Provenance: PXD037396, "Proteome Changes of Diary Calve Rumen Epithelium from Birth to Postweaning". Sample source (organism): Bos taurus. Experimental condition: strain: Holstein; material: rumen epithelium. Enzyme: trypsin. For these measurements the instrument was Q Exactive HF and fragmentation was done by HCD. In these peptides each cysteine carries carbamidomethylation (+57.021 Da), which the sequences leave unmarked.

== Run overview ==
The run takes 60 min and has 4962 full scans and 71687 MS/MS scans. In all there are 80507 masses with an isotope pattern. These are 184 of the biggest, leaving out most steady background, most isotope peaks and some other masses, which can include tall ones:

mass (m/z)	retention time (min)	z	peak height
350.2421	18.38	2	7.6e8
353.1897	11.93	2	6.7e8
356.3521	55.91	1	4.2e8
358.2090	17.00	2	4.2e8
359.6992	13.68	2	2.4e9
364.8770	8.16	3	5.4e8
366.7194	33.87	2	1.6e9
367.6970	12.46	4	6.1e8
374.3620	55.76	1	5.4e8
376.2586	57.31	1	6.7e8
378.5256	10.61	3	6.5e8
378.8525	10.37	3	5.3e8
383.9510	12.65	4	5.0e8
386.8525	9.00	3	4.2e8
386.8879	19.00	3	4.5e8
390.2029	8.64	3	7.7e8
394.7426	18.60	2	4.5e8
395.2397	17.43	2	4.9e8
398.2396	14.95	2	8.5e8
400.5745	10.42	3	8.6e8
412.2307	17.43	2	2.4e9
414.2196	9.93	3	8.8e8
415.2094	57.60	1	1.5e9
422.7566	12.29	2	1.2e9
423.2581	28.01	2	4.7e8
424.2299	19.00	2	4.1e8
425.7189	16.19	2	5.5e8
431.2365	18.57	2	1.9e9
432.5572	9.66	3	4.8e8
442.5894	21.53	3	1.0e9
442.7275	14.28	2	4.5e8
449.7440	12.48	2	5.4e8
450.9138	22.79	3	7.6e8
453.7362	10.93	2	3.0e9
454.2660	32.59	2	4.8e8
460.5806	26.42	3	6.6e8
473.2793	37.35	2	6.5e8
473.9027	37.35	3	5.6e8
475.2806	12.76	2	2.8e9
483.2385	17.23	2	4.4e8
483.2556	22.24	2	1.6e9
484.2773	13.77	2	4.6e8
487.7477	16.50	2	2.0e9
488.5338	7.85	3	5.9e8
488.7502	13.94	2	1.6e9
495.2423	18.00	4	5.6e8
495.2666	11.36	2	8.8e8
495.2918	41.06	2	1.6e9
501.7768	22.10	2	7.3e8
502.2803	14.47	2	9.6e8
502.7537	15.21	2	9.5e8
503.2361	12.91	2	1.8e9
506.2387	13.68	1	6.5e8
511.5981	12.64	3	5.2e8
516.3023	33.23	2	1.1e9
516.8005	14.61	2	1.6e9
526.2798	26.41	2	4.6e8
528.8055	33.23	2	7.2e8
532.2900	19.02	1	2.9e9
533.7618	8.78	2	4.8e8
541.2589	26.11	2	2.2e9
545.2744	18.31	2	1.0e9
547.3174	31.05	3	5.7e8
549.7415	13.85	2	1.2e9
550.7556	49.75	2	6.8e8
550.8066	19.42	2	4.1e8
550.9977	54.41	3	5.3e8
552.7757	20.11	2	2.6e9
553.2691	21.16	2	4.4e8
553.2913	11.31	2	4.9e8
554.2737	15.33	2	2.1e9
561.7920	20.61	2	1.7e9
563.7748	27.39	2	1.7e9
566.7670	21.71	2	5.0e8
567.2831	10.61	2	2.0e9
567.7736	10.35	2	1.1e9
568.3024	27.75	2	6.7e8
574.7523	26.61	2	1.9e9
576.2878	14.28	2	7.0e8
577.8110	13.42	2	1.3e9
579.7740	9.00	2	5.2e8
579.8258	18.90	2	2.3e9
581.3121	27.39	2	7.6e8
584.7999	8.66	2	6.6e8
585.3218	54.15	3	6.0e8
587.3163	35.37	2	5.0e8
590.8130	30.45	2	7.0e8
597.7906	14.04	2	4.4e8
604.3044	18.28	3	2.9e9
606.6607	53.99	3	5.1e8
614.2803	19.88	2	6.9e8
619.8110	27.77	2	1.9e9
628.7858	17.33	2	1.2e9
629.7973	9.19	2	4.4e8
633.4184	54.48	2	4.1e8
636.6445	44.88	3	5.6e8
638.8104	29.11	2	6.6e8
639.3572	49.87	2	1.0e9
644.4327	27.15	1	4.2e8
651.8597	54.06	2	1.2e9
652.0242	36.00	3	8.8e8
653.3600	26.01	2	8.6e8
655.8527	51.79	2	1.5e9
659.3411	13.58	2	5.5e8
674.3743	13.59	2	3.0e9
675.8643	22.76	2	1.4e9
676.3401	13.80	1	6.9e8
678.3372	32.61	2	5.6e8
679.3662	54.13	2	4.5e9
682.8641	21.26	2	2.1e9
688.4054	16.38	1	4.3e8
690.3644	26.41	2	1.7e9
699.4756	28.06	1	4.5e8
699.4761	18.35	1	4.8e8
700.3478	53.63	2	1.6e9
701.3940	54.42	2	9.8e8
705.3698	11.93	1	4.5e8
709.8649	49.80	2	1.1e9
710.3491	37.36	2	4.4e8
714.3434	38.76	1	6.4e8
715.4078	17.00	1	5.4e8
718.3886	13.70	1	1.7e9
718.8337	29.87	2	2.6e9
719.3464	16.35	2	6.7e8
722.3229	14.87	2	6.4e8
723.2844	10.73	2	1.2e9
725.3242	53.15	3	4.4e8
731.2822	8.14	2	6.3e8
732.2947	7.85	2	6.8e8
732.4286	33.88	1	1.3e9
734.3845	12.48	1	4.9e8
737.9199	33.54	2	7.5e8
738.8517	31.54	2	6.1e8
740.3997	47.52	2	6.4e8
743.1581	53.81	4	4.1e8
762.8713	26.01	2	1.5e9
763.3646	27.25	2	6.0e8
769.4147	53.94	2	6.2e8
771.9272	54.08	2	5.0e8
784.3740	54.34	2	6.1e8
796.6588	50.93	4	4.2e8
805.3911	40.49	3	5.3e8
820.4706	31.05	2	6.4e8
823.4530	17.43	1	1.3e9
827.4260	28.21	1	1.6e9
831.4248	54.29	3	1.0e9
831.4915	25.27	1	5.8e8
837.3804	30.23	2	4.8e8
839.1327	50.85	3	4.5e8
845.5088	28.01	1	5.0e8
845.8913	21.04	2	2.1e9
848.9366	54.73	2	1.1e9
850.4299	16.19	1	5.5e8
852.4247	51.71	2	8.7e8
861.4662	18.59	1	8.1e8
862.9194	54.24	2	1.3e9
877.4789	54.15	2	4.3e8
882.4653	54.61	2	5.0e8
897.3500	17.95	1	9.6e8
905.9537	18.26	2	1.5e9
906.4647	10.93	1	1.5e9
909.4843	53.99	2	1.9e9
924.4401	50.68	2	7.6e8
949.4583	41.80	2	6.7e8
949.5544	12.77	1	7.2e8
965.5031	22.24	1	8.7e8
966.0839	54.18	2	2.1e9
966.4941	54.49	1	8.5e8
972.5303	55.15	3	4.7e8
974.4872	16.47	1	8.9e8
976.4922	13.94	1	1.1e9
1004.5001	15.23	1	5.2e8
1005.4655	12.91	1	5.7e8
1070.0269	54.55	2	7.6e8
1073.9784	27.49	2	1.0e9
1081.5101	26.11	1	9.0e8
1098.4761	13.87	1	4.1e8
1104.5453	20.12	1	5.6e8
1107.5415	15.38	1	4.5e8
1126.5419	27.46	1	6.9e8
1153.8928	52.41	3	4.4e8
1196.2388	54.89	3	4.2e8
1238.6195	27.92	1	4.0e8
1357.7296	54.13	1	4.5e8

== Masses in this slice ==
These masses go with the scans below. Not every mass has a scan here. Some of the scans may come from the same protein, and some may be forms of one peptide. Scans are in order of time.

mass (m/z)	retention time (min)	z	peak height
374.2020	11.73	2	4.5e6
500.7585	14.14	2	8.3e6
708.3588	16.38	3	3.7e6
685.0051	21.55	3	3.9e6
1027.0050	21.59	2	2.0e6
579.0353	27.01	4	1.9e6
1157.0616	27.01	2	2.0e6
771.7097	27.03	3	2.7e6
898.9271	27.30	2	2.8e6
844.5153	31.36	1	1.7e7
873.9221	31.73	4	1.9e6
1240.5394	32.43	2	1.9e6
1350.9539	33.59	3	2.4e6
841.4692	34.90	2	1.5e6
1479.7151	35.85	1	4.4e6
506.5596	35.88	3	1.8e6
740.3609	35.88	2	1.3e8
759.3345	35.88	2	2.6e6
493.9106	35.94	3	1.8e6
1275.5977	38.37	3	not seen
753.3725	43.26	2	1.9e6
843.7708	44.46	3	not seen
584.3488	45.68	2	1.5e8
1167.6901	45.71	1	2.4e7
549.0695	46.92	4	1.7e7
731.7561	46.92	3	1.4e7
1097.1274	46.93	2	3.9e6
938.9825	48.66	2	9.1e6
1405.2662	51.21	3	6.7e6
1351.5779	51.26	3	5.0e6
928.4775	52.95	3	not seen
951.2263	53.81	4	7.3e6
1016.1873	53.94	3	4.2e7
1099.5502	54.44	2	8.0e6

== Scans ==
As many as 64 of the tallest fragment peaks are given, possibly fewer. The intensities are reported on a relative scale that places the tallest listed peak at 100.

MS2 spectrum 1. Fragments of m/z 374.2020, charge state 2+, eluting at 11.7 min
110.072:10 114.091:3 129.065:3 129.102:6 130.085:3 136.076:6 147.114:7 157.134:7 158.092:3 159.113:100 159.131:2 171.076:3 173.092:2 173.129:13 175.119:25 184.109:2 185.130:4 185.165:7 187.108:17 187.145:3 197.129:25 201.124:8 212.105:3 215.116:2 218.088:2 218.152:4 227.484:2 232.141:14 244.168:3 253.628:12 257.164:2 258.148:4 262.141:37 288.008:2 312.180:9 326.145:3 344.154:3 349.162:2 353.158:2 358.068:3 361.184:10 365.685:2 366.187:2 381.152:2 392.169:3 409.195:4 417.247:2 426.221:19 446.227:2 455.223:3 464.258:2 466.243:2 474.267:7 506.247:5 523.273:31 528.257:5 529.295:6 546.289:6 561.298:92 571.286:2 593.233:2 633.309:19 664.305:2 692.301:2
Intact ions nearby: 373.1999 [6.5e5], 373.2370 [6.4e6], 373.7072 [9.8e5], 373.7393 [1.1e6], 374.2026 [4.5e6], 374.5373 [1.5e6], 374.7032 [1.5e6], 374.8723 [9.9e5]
Likeliest peptide: SVSLEGR
Reliability: 0.98
Competing matches: -
Matched peaks:
- 175.119: y1
- 232.141: y2
- 361.184: y3
- 474.267: y4
- 561.298: y5
- 187.108: b2
- 158.092: y1-NH3
- 215.116: y2-NH3
- 344.154: y3-NH3
- 159.113: a2
- 365.685: precursor-NH3 2+
- 173.129: SL-CO internal
- 201.124: SL internal

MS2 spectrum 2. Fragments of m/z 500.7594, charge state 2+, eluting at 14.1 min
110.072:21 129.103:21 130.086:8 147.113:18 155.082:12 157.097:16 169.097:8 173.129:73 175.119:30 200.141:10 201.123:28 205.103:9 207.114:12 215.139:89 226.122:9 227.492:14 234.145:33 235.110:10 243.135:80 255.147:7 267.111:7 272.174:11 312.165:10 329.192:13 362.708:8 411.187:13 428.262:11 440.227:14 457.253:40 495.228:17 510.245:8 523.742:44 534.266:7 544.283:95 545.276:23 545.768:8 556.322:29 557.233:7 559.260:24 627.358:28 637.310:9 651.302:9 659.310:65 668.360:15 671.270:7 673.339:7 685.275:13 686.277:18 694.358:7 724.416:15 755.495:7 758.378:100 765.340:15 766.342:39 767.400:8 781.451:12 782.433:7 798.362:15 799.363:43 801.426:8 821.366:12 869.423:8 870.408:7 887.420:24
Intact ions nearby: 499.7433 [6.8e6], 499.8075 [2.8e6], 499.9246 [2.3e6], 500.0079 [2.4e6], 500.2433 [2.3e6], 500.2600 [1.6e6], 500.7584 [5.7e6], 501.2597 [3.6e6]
Likeliest peptide: LEVDSPANR
Reliability: 0.99
Competing matches: -
Matched peaks:
- 175.119: y1
- 457.253: y4
- 544.283: y5
- 659.310: y6
- 758.378: y7
- 887.420: y8
- 243.135: b2
- 440.227: y4-NH3
- 215.139: a2

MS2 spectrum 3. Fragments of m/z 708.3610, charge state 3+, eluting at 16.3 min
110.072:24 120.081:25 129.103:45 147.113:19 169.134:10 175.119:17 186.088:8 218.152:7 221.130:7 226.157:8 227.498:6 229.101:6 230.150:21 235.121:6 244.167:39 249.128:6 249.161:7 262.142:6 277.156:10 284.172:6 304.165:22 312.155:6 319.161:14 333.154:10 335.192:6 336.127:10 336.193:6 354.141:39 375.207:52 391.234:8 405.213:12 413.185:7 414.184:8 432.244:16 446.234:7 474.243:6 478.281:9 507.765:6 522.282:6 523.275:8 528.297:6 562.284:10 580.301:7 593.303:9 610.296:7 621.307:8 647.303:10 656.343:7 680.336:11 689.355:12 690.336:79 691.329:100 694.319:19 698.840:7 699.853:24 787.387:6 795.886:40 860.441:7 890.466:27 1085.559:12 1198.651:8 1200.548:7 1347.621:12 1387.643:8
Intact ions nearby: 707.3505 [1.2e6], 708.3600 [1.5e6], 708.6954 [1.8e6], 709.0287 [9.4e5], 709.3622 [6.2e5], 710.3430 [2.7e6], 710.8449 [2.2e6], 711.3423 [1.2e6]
Likeliest peptide: GVFTKPVDSSSQPHQHFPK
Reliability: 0.99
Competing matches: -
Matched peaks:
- 147.113: y1
- 244.167: y2
- 391.234: y3
- 528.297: y4
- 656.343: y5
- 890.466: y7
- 795.886: y14 2+
- 689.355: y18 3+
- 304.165: b3
- 405.213: b4
- 226.157: y2-H2O
- 129.103: a2
- 312.155: PVD internal
- 647.303: PHQHF internal
- 110.072: imm. H
- 120.081: imm. F

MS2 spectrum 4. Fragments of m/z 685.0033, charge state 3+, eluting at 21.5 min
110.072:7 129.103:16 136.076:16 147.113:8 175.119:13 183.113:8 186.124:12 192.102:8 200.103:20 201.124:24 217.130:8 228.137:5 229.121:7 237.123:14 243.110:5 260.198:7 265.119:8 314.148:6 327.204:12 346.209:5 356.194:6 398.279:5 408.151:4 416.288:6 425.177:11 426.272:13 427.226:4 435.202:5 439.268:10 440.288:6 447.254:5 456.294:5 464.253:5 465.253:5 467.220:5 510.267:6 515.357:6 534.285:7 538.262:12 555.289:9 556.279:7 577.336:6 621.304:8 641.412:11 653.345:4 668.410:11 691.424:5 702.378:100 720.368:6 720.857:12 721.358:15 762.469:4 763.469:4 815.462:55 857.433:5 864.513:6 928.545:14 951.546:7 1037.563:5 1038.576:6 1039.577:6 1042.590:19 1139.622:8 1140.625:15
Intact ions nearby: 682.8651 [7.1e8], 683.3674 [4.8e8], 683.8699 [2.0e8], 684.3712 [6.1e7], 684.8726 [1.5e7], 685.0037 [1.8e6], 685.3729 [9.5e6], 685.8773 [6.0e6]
Likeliest peptide: YTYGKPMQGVAHVSVCQK
Reliability: 0.90
Competing matches: -
Matched peaks:
- 147.113: y1
- 435.202: y3
- 621.304: y5
- 720.368: y6
- 857.433: y7
- 720.857: y13 2+
- 265.119: b2
- 129.103: y1-H2O
- 237.123: a2
- 110.072: imm. H
- 136.076: imm. Y
- 721.358: y13 2+ isotope

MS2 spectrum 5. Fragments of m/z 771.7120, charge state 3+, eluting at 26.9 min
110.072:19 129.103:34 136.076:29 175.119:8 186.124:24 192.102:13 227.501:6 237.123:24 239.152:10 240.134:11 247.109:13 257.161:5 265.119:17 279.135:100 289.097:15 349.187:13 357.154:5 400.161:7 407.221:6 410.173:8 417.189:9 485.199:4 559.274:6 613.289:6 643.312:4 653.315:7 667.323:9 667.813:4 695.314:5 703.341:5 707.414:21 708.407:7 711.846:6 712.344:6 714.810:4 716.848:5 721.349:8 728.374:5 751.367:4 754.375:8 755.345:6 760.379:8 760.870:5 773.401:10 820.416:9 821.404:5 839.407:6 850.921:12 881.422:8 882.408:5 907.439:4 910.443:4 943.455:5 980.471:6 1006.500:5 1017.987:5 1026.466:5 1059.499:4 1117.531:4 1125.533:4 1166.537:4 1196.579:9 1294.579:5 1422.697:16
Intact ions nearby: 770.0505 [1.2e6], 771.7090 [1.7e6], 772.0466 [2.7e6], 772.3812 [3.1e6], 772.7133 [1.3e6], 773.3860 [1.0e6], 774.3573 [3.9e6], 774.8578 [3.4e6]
Relative to scan 4, the neutral mass is about 260.13 Da heavier. Shared peaks include that scan's b2. Moved by the same mass, divided by the ion's charge: that scan's y3 to 695.314 (y5 here), y5 to 881.422 (y7 here), y13 2+ to 850.921 (y15 2+ here).
Likeliest peptide: YTYGKPMQGVAHVSVCQKPY
Reliability: 0.99
Competing matches: -
Matched peaks:
- 279.135: y2
- 407.221: y3
- 695.314: y5
- 881.422: y7
- 980.471: y8
- 1117.531: y9
- 559.274: y9 2+
- 850.921: y15 2+
- 943.455: y17 2+
- 265.119: b2
- 485.199: b4
- 613.289: b5
- 1026.466: b9
- 1125.533: b10
- 1196.579: b11
- 667.323: b12 2+
- 716.848: b13 2+
- 760.379: b14 2+
- 1017.987: b18 2+
- 247.109: b2-H2O
- 410.173: b3-H2O
- 751.367: b14-H2O 2+
- 237.123: a2
- 186.124: GK internal
- 257.161: QK internal
- 289.097: CQ internal
- 349.187: YGK internal
- 357.154: PMQ internal
- 417.189: CQK internal
- 110.072: imm. H
- 136.076: imm. Y

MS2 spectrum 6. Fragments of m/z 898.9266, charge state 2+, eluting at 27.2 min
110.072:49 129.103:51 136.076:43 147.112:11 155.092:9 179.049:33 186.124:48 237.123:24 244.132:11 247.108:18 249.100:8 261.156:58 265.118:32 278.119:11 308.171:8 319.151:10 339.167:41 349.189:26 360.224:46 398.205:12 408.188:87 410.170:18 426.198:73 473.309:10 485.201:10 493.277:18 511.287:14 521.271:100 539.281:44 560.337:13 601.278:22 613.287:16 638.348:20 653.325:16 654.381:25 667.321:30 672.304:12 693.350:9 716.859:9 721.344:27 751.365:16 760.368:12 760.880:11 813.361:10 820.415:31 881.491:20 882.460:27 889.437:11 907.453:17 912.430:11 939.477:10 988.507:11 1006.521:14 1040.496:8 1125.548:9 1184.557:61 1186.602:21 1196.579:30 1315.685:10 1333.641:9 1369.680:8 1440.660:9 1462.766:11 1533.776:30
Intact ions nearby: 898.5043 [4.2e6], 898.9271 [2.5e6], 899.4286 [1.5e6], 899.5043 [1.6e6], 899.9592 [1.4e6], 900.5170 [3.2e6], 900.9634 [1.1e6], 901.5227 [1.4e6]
Against scan 4, the neutral mass is about 256.15 Da lighter. The peaks in common include scan 4's b2. Moved by the same mass: scan 4's y3 to 179.049 (y1 here), y7 to 601.278 (y5 here).
Likeliest peptide: YTYGKPMQGVAHVSVC
Reliability: 0.99
Competing matches: -
Matched peaks:
- 179.049: y1
- 278.119: y2
- 601.278: y5
- 672.304: y6
- 1184.557: y11
- 1369.680: y13
- 265.118: b2
- 485.201: b4
- 1125.548: b10
- 1196.579: b11
- 1333.641: b12
- 667.321: b12 2+
- 716.859: b13 2+
- 760.368: b14 2+
- 247.108: b2-H2O
- 410.170: b3-H2O
- 751.365: b14-H2O 2+
- 237.123: a2
- 308.171: VAH internal
- 349.189: YGK internal
- 110.072: imm. H
- 136.076: imm. Y

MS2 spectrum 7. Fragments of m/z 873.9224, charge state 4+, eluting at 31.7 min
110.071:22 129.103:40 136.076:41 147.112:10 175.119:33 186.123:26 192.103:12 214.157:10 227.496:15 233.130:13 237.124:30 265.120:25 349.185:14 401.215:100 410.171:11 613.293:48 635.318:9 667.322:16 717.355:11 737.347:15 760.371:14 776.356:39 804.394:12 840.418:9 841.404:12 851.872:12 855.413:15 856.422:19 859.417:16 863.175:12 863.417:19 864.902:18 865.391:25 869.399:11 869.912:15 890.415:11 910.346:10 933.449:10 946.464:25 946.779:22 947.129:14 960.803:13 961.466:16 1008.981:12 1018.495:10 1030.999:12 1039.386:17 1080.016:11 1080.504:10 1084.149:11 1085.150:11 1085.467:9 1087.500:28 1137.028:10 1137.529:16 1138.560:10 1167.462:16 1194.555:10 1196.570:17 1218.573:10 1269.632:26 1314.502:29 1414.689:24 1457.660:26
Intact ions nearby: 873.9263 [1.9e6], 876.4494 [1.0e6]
Likeliest peptide: YTYGKPMQGVAHVSVCQ(+0.98)KPYTYRYPDPER at M+1
Reliability: 0.60
Competing matches: YTYGKPMQGVAHVSVCQKPYTYRYPDPER at M+2 (0.25); something else (0.15)
A deamidated peptide is hard to tell from a heavier isotope of the unmodified one.
Matched peaks for the leading candidate:
- 175.119: y1
- 401.215: y3
- 776.356: y6
- 1080.016: y17 2+
- 265.120: b2
- 613.293: b5
- 841.404: b7
- 1196.570: b11
- 667.322: b12 2+
- 760.371: b14 2+
- 1018.495: b18 2+
- 192.103: y3-H2O 2+
- 410.171: b3-H2O
- 1414.689: b13-H2O
- 237.124: a2
- 869.399: precursor-NH3 4+
- 349.185: YGK internal
- 110.071: imm. H
- 136.076: imm. Y

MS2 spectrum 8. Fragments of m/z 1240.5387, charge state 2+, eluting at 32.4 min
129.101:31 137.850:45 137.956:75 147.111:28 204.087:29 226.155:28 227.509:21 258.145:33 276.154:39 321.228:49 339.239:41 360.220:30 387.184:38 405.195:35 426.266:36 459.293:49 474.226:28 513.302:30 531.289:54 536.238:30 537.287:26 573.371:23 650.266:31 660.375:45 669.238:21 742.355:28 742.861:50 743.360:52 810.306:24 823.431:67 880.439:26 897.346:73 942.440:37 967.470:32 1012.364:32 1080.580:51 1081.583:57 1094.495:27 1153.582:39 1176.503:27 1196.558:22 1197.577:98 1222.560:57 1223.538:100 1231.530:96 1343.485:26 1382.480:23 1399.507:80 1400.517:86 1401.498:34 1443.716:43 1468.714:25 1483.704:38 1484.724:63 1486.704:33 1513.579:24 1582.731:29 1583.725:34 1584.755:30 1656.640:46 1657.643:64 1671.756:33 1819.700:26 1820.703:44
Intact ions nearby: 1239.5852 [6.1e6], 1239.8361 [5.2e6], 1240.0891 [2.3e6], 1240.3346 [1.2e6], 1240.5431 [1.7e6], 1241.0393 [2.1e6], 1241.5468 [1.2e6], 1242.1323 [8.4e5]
Likeliest peptide: KPLSSFYGSIGSN(+0.98)EDSCNMEEK
Reliability: 0.85
Competing matches: something else (0.15)
Matched peaks:
- 147.111: y1
- 276.154: y2
- 405.195: y3
- 536.238: y4
- 810.306: y6
- 897.346: y7
- 1012.364: y8
- 1343.485: y11
- 1400.517: y12
- 1513.579: y13
- 1657.643: y15
- 1820.703: y16
- 1176.503: y21 2+
- 226.155: b2
- 339.239: b3
- 426.266: b4
- 513.302: b5
- 660.375: b6
- 823.431: b7
- 967.470: b9
- 1080.580: b10
- 1468.714: b14
- 1583.725: b15
- 129.101: y1-H2O
- 258.145: y2-H2O
- 387.184: y3-H2O
- 1382.480: y12-H2O
- 321.228: b3-H2O
- 1231.530: precursor-H2O 2+
- 1081.583: b10 isotope

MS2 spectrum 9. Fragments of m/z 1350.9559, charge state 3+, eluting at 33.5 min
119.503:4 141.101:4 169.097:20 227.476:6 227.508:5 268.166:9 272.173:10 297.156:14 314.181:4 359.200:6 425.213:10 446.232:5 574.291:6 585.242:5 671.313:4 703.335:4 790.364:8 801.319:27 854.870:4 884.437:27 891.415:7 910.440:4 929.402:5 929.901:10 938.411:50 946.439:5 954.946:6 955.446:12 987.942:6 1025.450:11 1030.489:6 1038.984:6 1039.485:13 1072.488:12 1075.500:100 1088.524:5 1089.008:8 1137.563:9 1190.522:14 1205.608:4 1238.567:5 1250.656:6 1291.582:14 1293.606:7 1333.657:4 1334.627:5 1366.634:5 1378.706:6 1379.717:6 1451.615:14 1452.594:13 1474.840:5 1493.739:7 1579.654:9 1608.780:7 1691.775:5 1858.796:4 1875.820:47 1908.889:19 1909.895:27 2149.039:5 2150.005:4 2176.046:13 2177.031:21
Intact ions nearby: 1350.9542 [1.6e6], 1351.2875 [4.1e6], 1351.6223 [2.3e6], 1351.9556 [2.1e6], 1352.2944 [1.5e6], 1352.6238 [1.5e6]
Likeliest peptide: VGEAWQGRPGVLQDDQGDPAVPAQQCTDPSTSEQSSPR
Reliability: 0.99
Competing matches: -
Matched peaks:
- 272.173: y2
- 359.200: y3
- 446.232: y4
- 574.291: y5
- 703.335: y6
- 790.364: y7
- 891.415: y8
- 1075.500: y10
- 1190.522: y11
- 1291.582: y12
- 1451.615: y13
- 1579.654: y14
- 1875.820: y17
- 938.411: y17 2+
- 987.942: y18 2+
- 671.313: b6
- 884.437: b8
- 1137.563: b11
- 1250.656: b12
- 1378.706: b13
- 1493.739: b14
- 1608.780: b15
- 1908.889: b18
- 954.946: b18 2+
- 1038.984: b20 2+
- 2176.046: b21
- 1088.524: b21 2+
- 1858.796: y17-NH3
- 929.402: y17-H2O 2+
- 929.901: y17-NH3 2+
- 946.439: b18-NH3 2+
- 1030.489: b20-NH3 2+
- 141.101: PA-CO internal
- 169.097: PA internal
- 268.166: PAV internal
- 297.156: PAQ internal
- 425.213: PAQQ internal
- 585.242: PAQQC internal
- 955.446: b18 2+ isotope
- 1039.485: b20 2+ isotope
- 1379.717: b13 isotope
- 1909.895: b18 isotope

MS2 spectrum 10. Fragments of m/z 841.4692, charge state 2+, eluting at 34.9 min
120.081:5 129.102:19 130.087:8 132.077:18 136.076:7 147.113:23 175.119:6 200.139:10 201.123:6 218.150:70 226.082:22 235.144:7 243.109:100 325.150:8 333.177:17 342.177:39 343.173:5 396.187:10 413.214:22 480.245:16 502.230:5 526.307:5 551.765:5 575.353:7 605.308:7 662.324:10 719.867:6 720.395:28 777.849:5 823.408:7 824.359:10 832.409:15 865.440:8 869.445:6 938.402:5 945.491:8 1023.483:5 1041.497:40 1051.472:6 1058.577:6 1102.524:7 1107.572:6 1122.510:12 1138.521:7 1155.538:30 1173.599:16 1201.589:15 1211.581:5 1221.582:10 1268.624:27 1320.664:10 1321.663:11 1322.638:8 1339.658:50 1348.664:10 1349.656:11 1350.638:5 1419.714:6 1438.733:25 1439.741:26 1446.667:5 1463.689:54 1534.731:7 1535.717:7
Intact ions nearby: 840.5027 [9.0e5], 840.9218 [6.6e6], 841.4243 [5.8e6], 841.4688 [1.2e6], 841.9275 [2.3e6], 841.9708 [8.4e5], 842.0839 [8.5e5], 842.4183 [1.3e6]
Likeliest peptide: KNPGPAQETLAPFIAK
Reliability: 0.90
Competing matches: -
Matched peaks:
- 147.113: y1
- 218.150: y2
- 575.353: y5
- 720.395: y14 2+
- 1107.572: b11
- 129.102: y1-H2O
- 130.087: y1-NH3
- 200.139: y2-H2O
- 201.123: y2-NH3
- 120.081: imm. F

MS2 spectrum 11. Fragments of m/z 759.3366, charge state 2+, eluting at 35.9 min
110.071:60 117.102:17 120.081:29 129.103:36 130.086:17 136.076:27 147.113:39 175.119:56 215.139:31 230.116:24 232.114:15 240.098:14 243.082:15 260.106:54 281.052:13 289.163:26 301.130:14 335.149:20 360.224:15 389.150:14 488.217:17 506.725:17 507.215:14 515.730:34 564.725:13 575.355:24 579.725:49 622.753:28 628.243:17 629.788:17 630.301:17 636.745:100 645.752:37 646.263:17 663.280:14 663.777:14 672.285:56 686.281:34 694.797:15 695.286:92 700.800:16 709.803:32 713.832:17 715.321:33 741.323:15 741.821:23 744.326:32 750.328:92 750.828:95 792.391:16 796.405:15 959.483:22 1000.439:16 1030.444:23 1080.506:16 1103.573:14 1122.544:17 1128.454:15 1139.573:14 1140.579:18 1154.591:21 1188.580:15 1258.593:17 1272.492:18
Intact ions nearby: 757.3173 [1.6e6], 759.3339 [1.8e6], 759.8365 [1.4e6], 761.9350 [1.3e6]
Likeliest peptide: VCLDLSPGYDNVK with a potassium ion in place of a proton (+37.956 Da) (unlocalised)
Reliability: 0.90
Competing matches: -
Matched peaks:
- 147.113: y1
- 360.224: y3
- 515.730: y9 2+
- 629.788: y11 2+
- 709.803: y12 2+
- 260.106: b2
- 488.217: b4
- 1272.492: b11
- 129.103: y1-H2O
- 130.086: y1-NH3
- 506.725: y9-H2O 2+
- 507.215: y9-NH3 2+
- 1128.454: y10-NH3
- 564.725: y10-NH3 2+
- 700.800: y12-H2O 2+
- 232.114: a2
- 750.328: precursor-H2O 2+
- 750.828: precursor-NH3 2+
- 389.150: CLD internal
- 136.076: imm. Y

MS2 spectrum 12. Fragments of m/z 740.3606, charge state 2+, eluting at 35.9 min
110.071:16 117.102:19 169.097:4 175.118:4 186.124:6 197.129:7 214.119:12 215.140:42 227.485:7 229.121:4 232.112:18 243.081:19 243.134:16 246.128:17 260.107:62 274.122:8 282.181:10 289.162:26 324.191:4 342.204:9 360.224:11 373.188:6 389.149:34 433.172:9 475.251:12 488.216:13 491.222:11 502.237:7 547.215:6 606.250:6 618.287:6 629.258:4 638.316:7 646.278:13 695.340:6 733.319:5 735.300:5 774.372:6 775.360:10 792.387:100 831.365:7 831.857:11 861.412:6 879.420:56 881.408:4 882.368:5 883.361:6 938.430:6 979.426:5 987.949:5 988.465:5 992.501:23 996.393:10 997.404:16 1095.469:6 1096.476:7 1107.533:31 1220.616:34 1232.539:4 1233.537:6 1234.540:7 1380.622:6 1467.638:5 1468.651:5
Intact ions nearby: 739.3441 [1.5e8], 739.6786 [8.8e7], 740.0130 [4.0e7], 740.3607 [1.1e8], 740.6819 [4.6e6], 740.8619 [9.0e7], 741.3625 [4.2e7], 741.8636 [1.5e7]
Relative to scan 11, this peptide measures about 37.95 Da lighter. Recurring here: that scan's b2, b4 and y3. Moved by the same mass: that scan's b11 to 1234.540.
Likeliest peptide: VCLDLSPGYDNVK
Reliability: 0.99
Competing matches: -
Matched peaks:
- 360.224: y3
- 475.251: y4
- 638.316: y5
- 695.340: y6
- 792.387: y7
- 879.420: y8
- 992.501: y9
- 1107.533: y10
- 1220.616: y11
- 260.107: b2
- 373.188: b3
- 488.216: b4
- 1234.540: b11
- 774.372: y7-H2O
- 775.360: y7-NH3
- 861.412: y8-H2O
- 232.112: a2
- 186.124: NV-CO internal
- 214.119: NV internal
- 229.121: LD internal
- 246.128: CL-CO internal
- 274.122: CL internal
- 389.149: CLD internal
- 433.172: PGYD internal
- 502.237: CLDL internal
- 547.215: PGYDN internal
Likely interfering peptide: EIVNVGHSFHVNFEDSDNR, 3+, precursor 739.01. Ions: y1 175.118, b2 243.134, y2 289.162, b3 342.204, y4 491.222, y5 606.250, y9 1095.469

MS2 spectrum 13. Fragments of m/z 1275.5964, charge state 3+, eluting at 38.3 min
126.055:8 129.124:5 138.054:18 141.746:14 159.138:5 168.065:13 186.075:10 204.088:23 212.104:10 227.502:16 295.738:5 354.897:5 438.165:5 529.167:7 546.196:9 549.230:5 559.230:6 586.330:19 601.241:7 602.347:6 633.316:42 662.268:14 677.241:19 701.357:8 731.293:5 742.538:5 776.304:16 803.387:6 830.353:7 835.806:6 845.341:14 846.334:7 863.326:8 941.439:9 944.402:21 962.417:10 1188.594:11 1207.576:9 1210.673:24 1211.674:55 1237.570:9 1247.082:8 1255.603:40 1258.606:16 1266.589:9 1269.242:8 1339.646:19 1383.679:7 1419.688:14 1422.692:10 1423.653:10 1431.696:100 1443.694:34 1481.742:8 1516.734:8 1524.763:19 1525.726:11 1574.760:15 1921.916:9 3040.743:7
Likeliest peptide: NPSSCMVSVPSPAPPEQHPIHMPASPSELEPNSTSK at M+1
Reliability: 0.90
Competing matches: -
Matched peaks:
- 633.316: y6
- 1188.594: y11
- 1443.694: y14
- 1574.760: y15
- 1921.916: y18
- 1255.603: y23 2+
- 1339.646: y25 2+
- 1431.696: y27 2+
- 1524.763: y29 2+
- 212.104: b2
- 546.196: b5
- 677.241: b6
- 776.304: b7
- 863.326: b8
- 962.417: b9
- 1247.082: y23-NH3 2+
- 1422.692: y27-H2O 2+
- 529.167: b5-NH3
- 845.341: b8-H2O
- 944.402: b9-H2O
- 1266.589: b24-NH3 2+
- 1269.242: precursor-H2O 3+
- 662.268: PSSCMV internal

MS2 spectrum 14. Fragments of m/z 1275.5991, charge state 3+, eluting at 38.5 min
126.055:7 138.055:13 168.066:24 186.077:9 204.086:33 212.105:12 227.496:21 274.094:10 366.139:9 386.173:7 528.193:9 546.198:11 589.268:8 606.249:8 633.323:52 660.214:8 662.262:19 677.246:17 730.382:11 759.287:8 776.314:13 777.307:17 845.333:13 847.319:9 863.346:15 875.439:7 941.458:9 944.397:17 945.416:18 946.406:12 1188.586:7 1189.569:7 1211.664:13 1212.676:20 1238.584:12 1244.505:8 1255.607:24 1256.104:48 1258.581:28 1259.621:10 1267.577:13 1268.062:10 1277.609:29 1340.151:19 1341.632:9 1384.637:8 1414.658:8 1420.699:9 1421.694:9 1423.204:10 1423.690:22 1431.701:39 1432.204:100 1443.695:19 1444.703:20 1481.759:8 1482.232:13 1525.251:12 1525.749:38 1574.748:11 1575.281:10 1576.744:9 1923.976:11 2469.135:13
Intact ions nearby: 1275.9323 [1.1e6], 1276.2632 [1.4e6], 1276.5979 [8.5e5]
Likeliest peptide: NPSSCMVSVPSPAPPEQ(+0.98)HPIHMPASPSELEPNSTSK
Reliability: 0.75
Competing matches: something else (0.25)
Matched peaks:
- 633.323: y6
- 875.439: y8
- 1188.586: y11
- 1443.695: y14
- 1574.748: y15
- 1256.104: y23 2+
- 1340.151: y25 2+
- 1432.204: y27 2+
- 1525.251: y29 2+
- 212.105: b2
- 386.173: b4
- 546.198: b5
- 677.246: b6
- 776.314: b7
- 863.346: b8
- 1258.581: y12-NH3
- 1423.204: y27-H2O 2+
- 1423.690: y27-NH3 2+
- 528.193: b5-H2O
- 660.214: b6-NH3
- 759.287: b7-NH3
- 845.333: b8-H2O
- 944.397: b9-H2O
- 1444.703: y14 isotope
- 1525.749: y29 2+ isotope

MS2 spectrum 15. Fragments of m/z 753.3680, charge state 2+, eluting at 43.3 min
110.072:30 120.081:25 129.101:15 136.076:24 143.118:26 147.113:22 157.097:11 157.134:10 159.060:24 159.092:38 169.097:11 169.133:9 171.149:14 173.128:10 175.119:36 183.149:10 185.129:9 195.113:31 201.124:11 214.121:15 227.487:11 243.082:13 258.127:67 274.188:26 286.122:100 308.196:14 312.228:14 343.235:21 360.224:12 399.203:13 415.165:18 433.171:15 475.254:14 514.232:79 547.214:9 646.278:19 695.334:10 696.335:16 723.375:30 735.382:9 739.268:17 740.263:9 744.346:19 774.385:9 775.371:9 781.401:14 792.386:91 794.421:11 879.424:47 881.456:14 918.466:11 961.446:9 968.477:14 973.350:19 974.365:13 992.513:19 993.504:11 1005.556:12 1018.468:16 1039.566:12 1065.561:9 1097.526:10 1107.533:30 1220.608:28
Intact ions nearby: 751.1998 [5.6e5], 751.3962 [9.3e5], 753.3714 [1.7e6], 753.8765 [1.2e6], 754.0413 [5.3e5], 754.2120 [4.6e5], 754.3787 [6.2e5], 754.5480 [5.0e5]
Compared with scan 12, the neutral mass is about 26.01 Da heavier. The peaks in common include scan 12's y3, y4, y6, y7, y8, y9, y10 and y11. Shifted by that mass: scan 12's b2 to 286.122, b3 to 399.203, b4 to 514.232.
Likeliest peptide: (+26.02)-VCLDLSPGYDNVK
Reliability: 0.90
Competing matches: -
Matched peaks:
- 147.113: y1
- 360.224: y3
- 475.254: y4
- 695.334: y6
- 792.386: y7
- 879.424: y8
- 992.513: y9
- 1107.533: y10
- 1220.608: y11
- 286.122: b2
- 399.203: b3
- 514.232: b4
- 129.101: y1-H2O
- 774.385: y7-H2O
- 775.371: y7-NH3
- 696.335: b6-H2O
- 258.127: a2
- 173.128: LS-CO internal
- 201.124: LS internal
- 214.121: NV internal
- 433.171: PGYD internal
- 547.214: PGYDN internal
- 646.278: PGYDNV internal
- 136.076: imm. Y

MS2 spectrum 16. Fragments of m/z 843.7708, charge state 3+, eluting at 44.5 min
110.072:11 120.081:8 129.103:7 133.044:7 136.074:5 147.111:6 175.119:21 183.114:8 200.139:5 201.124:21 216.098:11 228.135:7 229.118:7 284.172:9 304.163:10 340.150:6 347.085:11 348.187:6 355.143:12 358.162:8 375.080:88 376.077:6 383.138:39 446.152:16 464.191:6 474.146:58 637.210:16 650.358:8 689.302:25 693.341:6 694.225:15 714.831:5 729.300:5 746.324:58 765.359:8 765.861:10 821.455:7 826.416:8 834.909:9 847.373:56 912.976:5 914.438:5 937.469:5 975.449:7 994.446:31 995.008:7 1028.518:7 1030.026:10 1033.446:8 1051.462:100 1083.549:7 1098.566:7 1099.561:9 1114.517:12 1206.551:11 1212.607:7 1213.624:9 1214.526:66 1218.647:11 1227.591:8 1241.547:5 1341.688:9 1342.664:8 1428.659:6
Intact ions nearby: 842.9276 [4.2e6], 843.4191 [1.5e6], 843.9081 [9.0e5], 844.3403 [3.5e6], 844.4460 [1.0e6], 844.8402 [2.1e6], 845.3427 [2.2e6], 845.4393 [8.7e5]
Likeliest peptide: EVELAYLEQLHGQHEAWLVHK
Reliability: 0.90
Competing matches: -
Matched peaks:
- 147.111: y1
- 284.172: y2
- 1341.688: y11
- 912.976: y15 2+
- 1030.026: y17 2+
- 229.118: b2
- 358.162: b3
- 129.103: y1-H2O
- 340.150: b3-H2O
- 201.124: a2
- 110.072: imm. H
- 136.074: imm. Y

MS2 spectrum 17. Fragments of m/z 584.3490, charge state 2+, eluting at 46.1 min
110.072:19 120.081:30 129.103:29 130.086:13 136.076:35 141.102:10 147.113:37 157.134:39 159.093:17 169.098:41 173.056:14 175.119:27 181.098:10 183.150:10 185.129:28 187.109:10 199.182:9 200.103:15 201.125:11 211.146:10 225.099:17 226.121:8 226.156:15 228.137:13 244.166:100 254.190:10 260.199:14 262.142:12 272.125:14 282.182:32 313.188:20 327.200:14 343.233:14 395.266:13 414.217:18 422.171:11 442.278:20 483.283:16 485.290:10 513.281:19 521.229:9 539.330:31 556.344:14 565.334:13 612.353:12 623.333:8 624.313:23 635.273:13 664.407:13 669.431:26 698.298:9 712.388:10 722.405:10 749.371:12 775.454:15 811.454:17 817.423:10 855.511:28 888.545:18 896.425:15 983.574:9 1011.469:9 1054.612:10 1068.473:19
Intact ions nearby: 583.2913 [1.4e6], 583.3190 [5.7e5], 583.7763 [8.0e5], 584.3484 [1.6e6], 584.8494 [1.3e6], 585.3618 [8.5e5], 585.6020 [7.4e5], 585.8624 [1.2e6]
Likeliest peptide: IAQWLNVVPK
Reliability: 0.99
Competing matches: -
Matched peaks:
- 147.113: y1
- 244.166: y2
- 343.233: y3
- 556.344: y5
- 669.431: y6
- 855.511: y7
- 983.574: y8
- 1054.612: y9
- 185.129: b2
- 313.188: b3
- 612.353: b5
- 129.103: y1-H2O
- 130.086: y1-NH3
- 226.156: y2-H2O
- 157.134: a2
- 414.217: WLN internal
- 513.281: WLNV internal
- 159.093: imm. W

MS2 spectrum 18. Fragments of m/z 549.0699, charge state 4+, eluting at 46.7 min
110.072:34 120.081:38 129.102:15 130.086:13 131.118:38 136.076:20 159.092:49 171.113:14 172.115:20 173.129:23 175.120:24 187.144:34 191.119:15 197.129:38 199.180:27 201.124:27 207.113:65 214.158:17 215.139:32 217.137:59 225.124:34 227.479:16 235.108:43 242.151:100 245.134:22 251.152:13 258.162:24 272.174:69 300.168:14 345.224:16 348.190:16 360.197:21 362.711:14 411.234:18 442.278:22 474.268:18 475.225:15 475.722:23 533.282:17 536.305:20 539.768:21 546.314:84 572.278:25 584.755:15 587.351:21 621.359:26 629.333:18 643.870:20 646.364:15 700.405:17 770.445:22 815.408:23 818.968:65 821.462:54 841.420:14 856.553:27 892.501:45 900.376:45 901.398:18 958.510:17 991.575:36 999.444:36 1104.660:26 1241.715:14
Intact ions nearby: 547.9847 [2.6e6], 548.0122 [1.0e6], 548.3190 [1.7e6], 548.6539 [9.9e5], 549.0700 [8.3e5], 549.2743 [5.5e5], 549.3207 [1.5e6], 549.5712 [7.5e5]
Likeliest peptide: LQITTPGAGLHLVAPHLEGIR
Reliability: 0.99
Competing matches: -
Matched peaks:
- 175.120: y1
- 345.224: y3
- 474.268: y4
- 587.351: y5
- 362.711: y6 2+
- 821.462: y7
- 411.234: y7 2+
- 892.501: y8
- 991.575: y9
- 1104.660: y10
- 1241.715: y11
- 621.359: y11 2+
- 770.445: y15 2+
- 818.968: y16 2+
- 546.314: y16 3+
- 242.151: b2
- 536.305: b16 3+
- 225.124: b2-NH3
- 214.158: a2
- 533.282: PGAGLH internal
- 110.072: imm. H

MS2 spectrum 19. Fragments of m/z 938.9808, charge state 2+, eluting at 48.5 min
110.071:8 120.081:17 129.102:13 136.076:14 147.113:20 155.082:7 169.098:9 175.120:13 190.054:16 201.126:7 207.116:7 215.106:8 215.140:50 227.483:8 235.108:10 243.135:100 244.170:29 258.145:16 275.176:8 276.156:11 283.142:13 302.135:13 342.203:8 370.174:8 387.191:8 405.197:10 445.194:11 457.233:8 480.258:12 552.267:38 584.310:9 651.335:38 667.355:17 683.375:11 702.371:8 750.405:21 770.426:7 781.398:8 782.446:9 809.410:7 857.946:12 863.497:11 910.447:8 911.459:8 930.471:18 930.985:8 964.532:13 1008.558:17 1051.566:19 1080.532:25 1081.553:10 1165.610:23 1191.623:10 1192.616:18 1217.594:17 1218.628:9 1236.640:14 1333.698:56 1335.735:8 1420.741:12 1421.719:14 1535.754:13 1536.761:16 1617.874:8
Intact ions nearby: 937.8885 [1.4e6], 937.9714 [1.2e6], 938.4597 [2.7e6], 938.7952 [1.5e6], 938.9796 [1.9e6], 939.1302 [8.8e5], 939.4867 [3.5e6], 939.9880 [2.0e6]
Likeliest peptide: LEVDSPANSTLVVFEEK
Reliability: 0.99
Competing matches: -
Matched peaks:
- 147.113: y1
- 276.156: y2
- 405.197: y3
- 552.267: y4
- 651.335: y5
- 750.405: y6
- 863.497: y7
- 964.532: y8
- 1051.566: y9
- 1165.610: y10
- 1236.640: y11
- 1333.698: y12
- 667.355: y12 2+
- 1420.741: y13
- 1535.754: y14
- 243.135: b2
- 342.203: b3
- 457.233: b4
- 129.102: y1-H2O
- 258.145: y2-H2O
- 387.191: y3-H2O
- 1218.628: y11-H2O
- 809.410: y15-NH3 2+
- 215.140: a2
- 930.471: precursor-NH3 2+
- 169.098: PA internal
- 283.142: PAN internal
- 302.135: VDS internal
- 370.174: SPAN internal
- 120.081: imm. F
- 1536.761: y14 isotope

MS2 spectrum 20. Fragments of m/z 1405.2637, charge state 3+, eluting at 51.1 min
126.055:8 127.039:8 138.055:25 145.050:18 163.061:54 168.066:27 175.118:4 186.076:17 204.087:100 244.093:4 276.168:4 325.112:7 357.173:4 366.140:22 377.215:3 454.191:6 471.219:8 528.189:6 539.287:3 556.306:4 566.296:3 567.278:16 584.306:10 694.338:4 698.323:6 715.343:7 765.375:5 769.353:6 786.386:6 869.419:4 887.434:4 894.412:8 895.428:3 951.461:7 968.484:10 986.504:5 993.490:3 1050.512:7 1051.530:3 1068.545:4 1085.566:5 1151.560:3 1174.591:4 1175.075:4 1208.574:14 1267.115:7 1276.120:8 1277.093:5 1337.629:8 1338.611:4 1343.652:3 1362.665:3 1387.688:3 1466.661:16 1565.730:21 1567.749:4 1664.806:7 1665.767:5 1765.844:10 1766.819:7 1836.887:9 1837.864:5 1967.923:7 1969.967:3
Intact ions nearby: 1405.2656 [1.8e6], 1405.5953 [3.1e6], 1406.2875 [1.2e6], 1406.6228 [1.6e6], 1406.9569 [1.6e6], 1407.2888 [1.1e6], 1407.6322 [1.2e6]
Likeliest peptide: QDINIMATVVEEGTGVEAN(+1864.63)TTR at M+1
Reliability: 0.90
Competing matches: -
Matched peaks:
- 175.118: y1
- 276.168: y2
- 377.215: y3
- 1362.665: y13
- 244.093: b2
- 357.173: b3
- 471.219: b4
- 584.306: b5
- 715.343: b6
- 786.386: b7
- 887.434: b8
- 986.504: b9
- 1085.566: b10
- 1343.652: b12
- 454.191: b4-NH3
- 566.296: b5-H2O
- 567.278: b5-NH3
- 698.323: b6-NH3
- 769.353: b7-NH3
- 869.419: b8-H2O
- 968.484: b9-H2O
- 1068.545: b10-NH3
- 556.306: a5
- 138.055: oxonium HexNAc fragment
- 168.066: oxonium HexNAc-2H2O
- 186.076: oxonium HexNAc-H2O
- 204.087: oxonium HexNAc
- 366.140: oxonium HexHexNAc
- 528.189: oxonium Hex2HexNAc
- 1174.591: Y0 2+
- 1276.120: Y1 2+

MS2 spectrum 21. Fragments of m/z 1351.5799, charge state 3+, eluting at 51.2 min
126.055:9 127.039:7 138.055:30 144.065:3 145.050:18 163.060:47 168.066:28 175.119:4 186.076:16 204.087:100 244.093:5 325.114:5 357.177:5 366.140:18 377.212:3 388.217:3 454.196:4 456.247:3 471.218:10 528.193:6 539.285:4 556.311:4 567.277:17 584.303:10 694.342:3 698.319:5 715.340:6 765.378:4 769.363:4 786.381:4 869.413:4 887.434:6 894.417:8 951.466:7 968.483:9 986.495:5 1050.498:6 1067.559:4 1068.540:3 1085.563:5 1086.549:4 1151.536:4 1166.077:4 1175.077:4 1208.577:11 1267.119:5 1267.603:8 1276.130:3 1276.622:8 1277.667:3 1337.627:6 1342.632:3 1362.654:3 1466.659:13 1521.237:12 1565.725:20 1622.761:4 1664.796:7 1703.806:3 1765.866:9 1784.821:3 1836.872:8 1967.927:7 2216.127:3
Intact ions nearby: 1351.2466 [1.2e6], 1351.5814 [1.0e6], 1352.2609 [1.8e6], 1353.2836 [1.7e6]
Likeliest peptide: no confident match

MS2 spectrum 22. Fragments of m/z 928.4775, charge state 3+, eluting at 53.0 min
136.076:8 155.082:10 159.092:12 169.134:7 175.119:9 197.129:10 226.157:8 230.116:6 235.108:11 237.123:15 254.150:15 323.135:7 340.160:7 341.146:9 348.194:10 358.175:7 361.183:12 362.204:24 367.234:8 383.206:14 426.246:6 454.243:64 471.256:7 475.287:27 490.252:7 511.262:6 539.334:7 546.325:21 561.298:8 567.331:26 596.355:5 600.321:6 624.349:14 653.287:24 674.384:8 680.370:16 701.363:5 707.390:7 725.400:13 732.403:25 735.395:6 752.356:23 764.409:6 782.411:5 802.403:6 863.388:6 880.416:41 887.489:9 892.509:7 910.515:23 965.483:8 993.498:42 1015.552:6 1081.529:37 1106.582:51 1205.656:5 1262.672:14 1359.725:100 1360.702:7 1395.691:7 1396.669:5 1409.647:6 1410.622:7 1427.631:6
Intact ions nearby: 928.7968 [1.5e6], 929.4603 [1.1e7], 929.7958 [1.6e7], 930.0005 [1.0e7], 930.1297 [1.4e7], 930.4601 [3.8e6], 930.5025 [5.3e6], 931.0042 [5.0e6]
Likeliest peptide: TYPEWHVATEPVATWQNVLAAGSQK
Reliability: 0.60
Competing matches: something else (0.40)
Matched peaks:
- 362.204: y3
- 561.298: y6
- 674.384: y7
- 887.489: y9
- 1015.552: y10
- 237.123: a2
- 136.076: imm. Y
- 159.092: imm. W

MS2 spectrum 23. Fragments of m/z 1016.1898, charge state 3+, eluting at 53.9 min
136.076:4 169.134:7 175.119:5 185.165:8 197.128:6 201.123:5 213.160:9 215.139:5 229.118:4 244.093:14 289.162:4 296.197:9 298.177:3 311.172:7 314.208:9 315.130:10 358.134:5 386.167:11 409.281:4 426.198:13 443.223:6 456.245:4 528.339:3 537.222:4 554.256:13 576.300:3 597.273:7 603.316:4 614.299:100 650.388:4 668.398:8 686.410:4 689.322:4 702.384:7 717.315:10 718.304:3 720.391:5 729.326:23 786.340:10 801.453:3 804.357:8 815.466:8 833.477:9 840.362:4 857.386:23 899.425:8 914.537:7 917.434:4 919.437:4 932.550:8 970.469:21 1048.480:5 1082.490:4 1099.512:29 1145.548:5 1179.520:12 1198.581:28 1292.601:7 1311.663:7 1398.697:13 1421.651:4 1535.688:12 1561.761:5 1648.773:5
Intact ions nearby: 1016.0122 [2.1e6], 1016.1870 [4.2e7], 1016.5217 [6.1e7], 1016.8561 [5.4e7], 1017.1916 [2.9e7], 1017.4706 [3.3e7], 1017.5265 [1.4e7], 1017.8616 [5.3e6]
Likeliest peptide: IVTLTSAFVPVNDQYSIVELQDPNNNR
Reliability: 0.99
Competing matches: -
Matched peaks:
- 175.119: y1
- 289.162: y2
- 614.299: y5
- 729.326: y6
- 857.386: y7
- 970.469: y8
- 1099.512: y9
- 1198.581: y10
- 1311.663: y11
- 1398.697: y12
- 1561.761: y13
- 213.160: b2
- 314.208: b3
- 528.339: b5
- 686.410: b7
- 833.477: b8
- 932.550: b9
- 597.273: y5-NH3
- 840.362: y7-NH3
- 1082.490: y9-NH3
- 296.197: b3-H2O
- 409.281: b4-H2O
- 668.398: b7-H2O
- 815.466: b8-H2O
- 914.537: b9-H2O
- 185.165: a2
- 169.134: VP-CO internal
- 197.128: VP internal
- 201.123: VT internal
- 215.139: TL internal
- 229.118: VE internal
- 244.093: DQ internal
- 311.172: PVN internal
- 358.134: NDQ internal
- 426.198: PVND internal
- 554.256: PVNDQ internal
- 136.076: imm. Y

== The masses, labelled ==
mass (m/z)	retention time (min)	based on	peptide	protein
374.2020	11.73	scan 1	SVSLEGR	A2ML1
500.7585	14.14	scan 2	LEVDSPANR	ZNF185
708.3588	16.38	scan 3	GVFTKPVDSSSQPHQHFPK	ZNF185
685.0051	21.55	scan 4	YTYGKPMQGVAHVSVCQK	A2ML1
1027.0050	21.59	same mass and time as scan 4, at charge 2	YTYGKPMQGVAHVSVCQK	A2ML1
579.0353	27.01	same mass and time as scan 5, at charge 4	YTYGKPMQGVAHVSVCQKPY	A2ML1
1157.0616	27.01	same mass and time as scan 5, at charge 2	YTYGKPMQGVAHVSVCQKPY	A2ML1
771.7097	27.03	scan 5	YTYGKPMQGVAHVSVCQKPY	A2ML1
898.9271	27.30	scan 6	YTYGKPMQGVAHVSVC	A2ML1
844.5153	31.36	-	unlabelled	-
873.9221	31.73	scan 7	YTYGKPMQGVAHVSVCQ(+0.98)KPYTYRYPDPER at M+1 (uncertain)	A2ML1
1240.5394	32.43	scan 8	KPLSSFYGSIGSN(+0.98)EDSCNMEEK	ZNF185
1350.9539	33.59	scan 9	VGEAWQGRPGVLQDDQGDPAVPAQQCTDPSTSEQSSPR	ZNF185
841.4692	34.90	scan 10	KNPGPAQETLAPFIAK	a variant or close relative of ZNF185
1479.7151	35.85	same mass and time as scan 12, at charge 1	VCLDLSPGYDNVK	A2ML1
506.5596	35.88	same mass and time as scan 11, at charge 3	VCLDLSPGYDNVK + a potassium ion in place of a proton (+37.956 Da) (site open)	A2ML1
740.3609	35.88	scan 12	VCLDLSPGYDNVK	A2ML1
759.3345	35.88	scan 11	VCLDLSPGYDNVK + a potassium ion in place of a proton (+37.956 Da) (site open)	A2ML1
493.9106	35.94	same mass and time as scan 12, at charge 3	VCLDLSPGYDNVK	A2ML1
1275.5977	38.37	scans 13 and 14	NPSSCMVSVPSPAPPEQHPIHMPASPSELEPNSTSK at M+1	ZNF185
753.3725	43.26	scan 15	(+26.02)-VCLDLSPGYDNVK	A2ML1
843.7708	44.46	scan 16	EVELAYLEQLHGQHEAWLVHK	DGUOK
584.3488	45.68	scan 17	IAQWLNVVPK	A2ML1
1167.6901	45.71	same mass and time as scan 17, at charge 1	IAQWLNVVPK	A2ML1
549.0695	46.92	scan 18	LQITTPGAGLHLVAPHLEGIR	ZNF185
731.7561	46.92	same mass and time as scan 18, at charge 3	LQITTPGAGLHLVAPHLEGIR	ZNF185
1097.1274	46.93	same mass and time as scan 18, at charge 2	LQITTPGAGLHLVAPHLEGIR	ZNF185
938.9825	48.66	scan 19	LEVDSPANSTLVVFEEK	ZNF185
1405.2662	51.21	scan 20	QDINIMATVVEEGTGVEAN(+1864.63)TTR at M+1	A2ML1
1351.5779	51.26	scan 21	unlabelled	-
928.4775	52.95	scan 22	TYPEWHVATEPVATWQNVLAAGSQK (uncertain)	DGUOK, if the peptide is right
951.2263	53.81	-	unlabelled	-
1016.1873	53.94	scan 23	IVTLTSAFVPVNDQYSIVELQDPNNNR	A2ML1
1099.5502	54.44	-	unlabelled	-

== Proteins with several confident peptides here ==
- Scans 1, 4, 5, 6, 7, 11, 12, 15, 17, 20 and 23: 9 peptides of Alpha-2-macroglobulin like 1 (A2ML1, F1MB32). These scans cover residues 41-53, 143-179, 246-274, 312-333 and 414-420 of its 1458 residues.
- Scans 2, 3, 8, 9, 10, 13, 18 and 19: 8 peptides of Zinc finger protein 185 with LIM domain (ZNF185, A0A3Q1MPD6) or of its close relatives. Scan 14 may belong here too.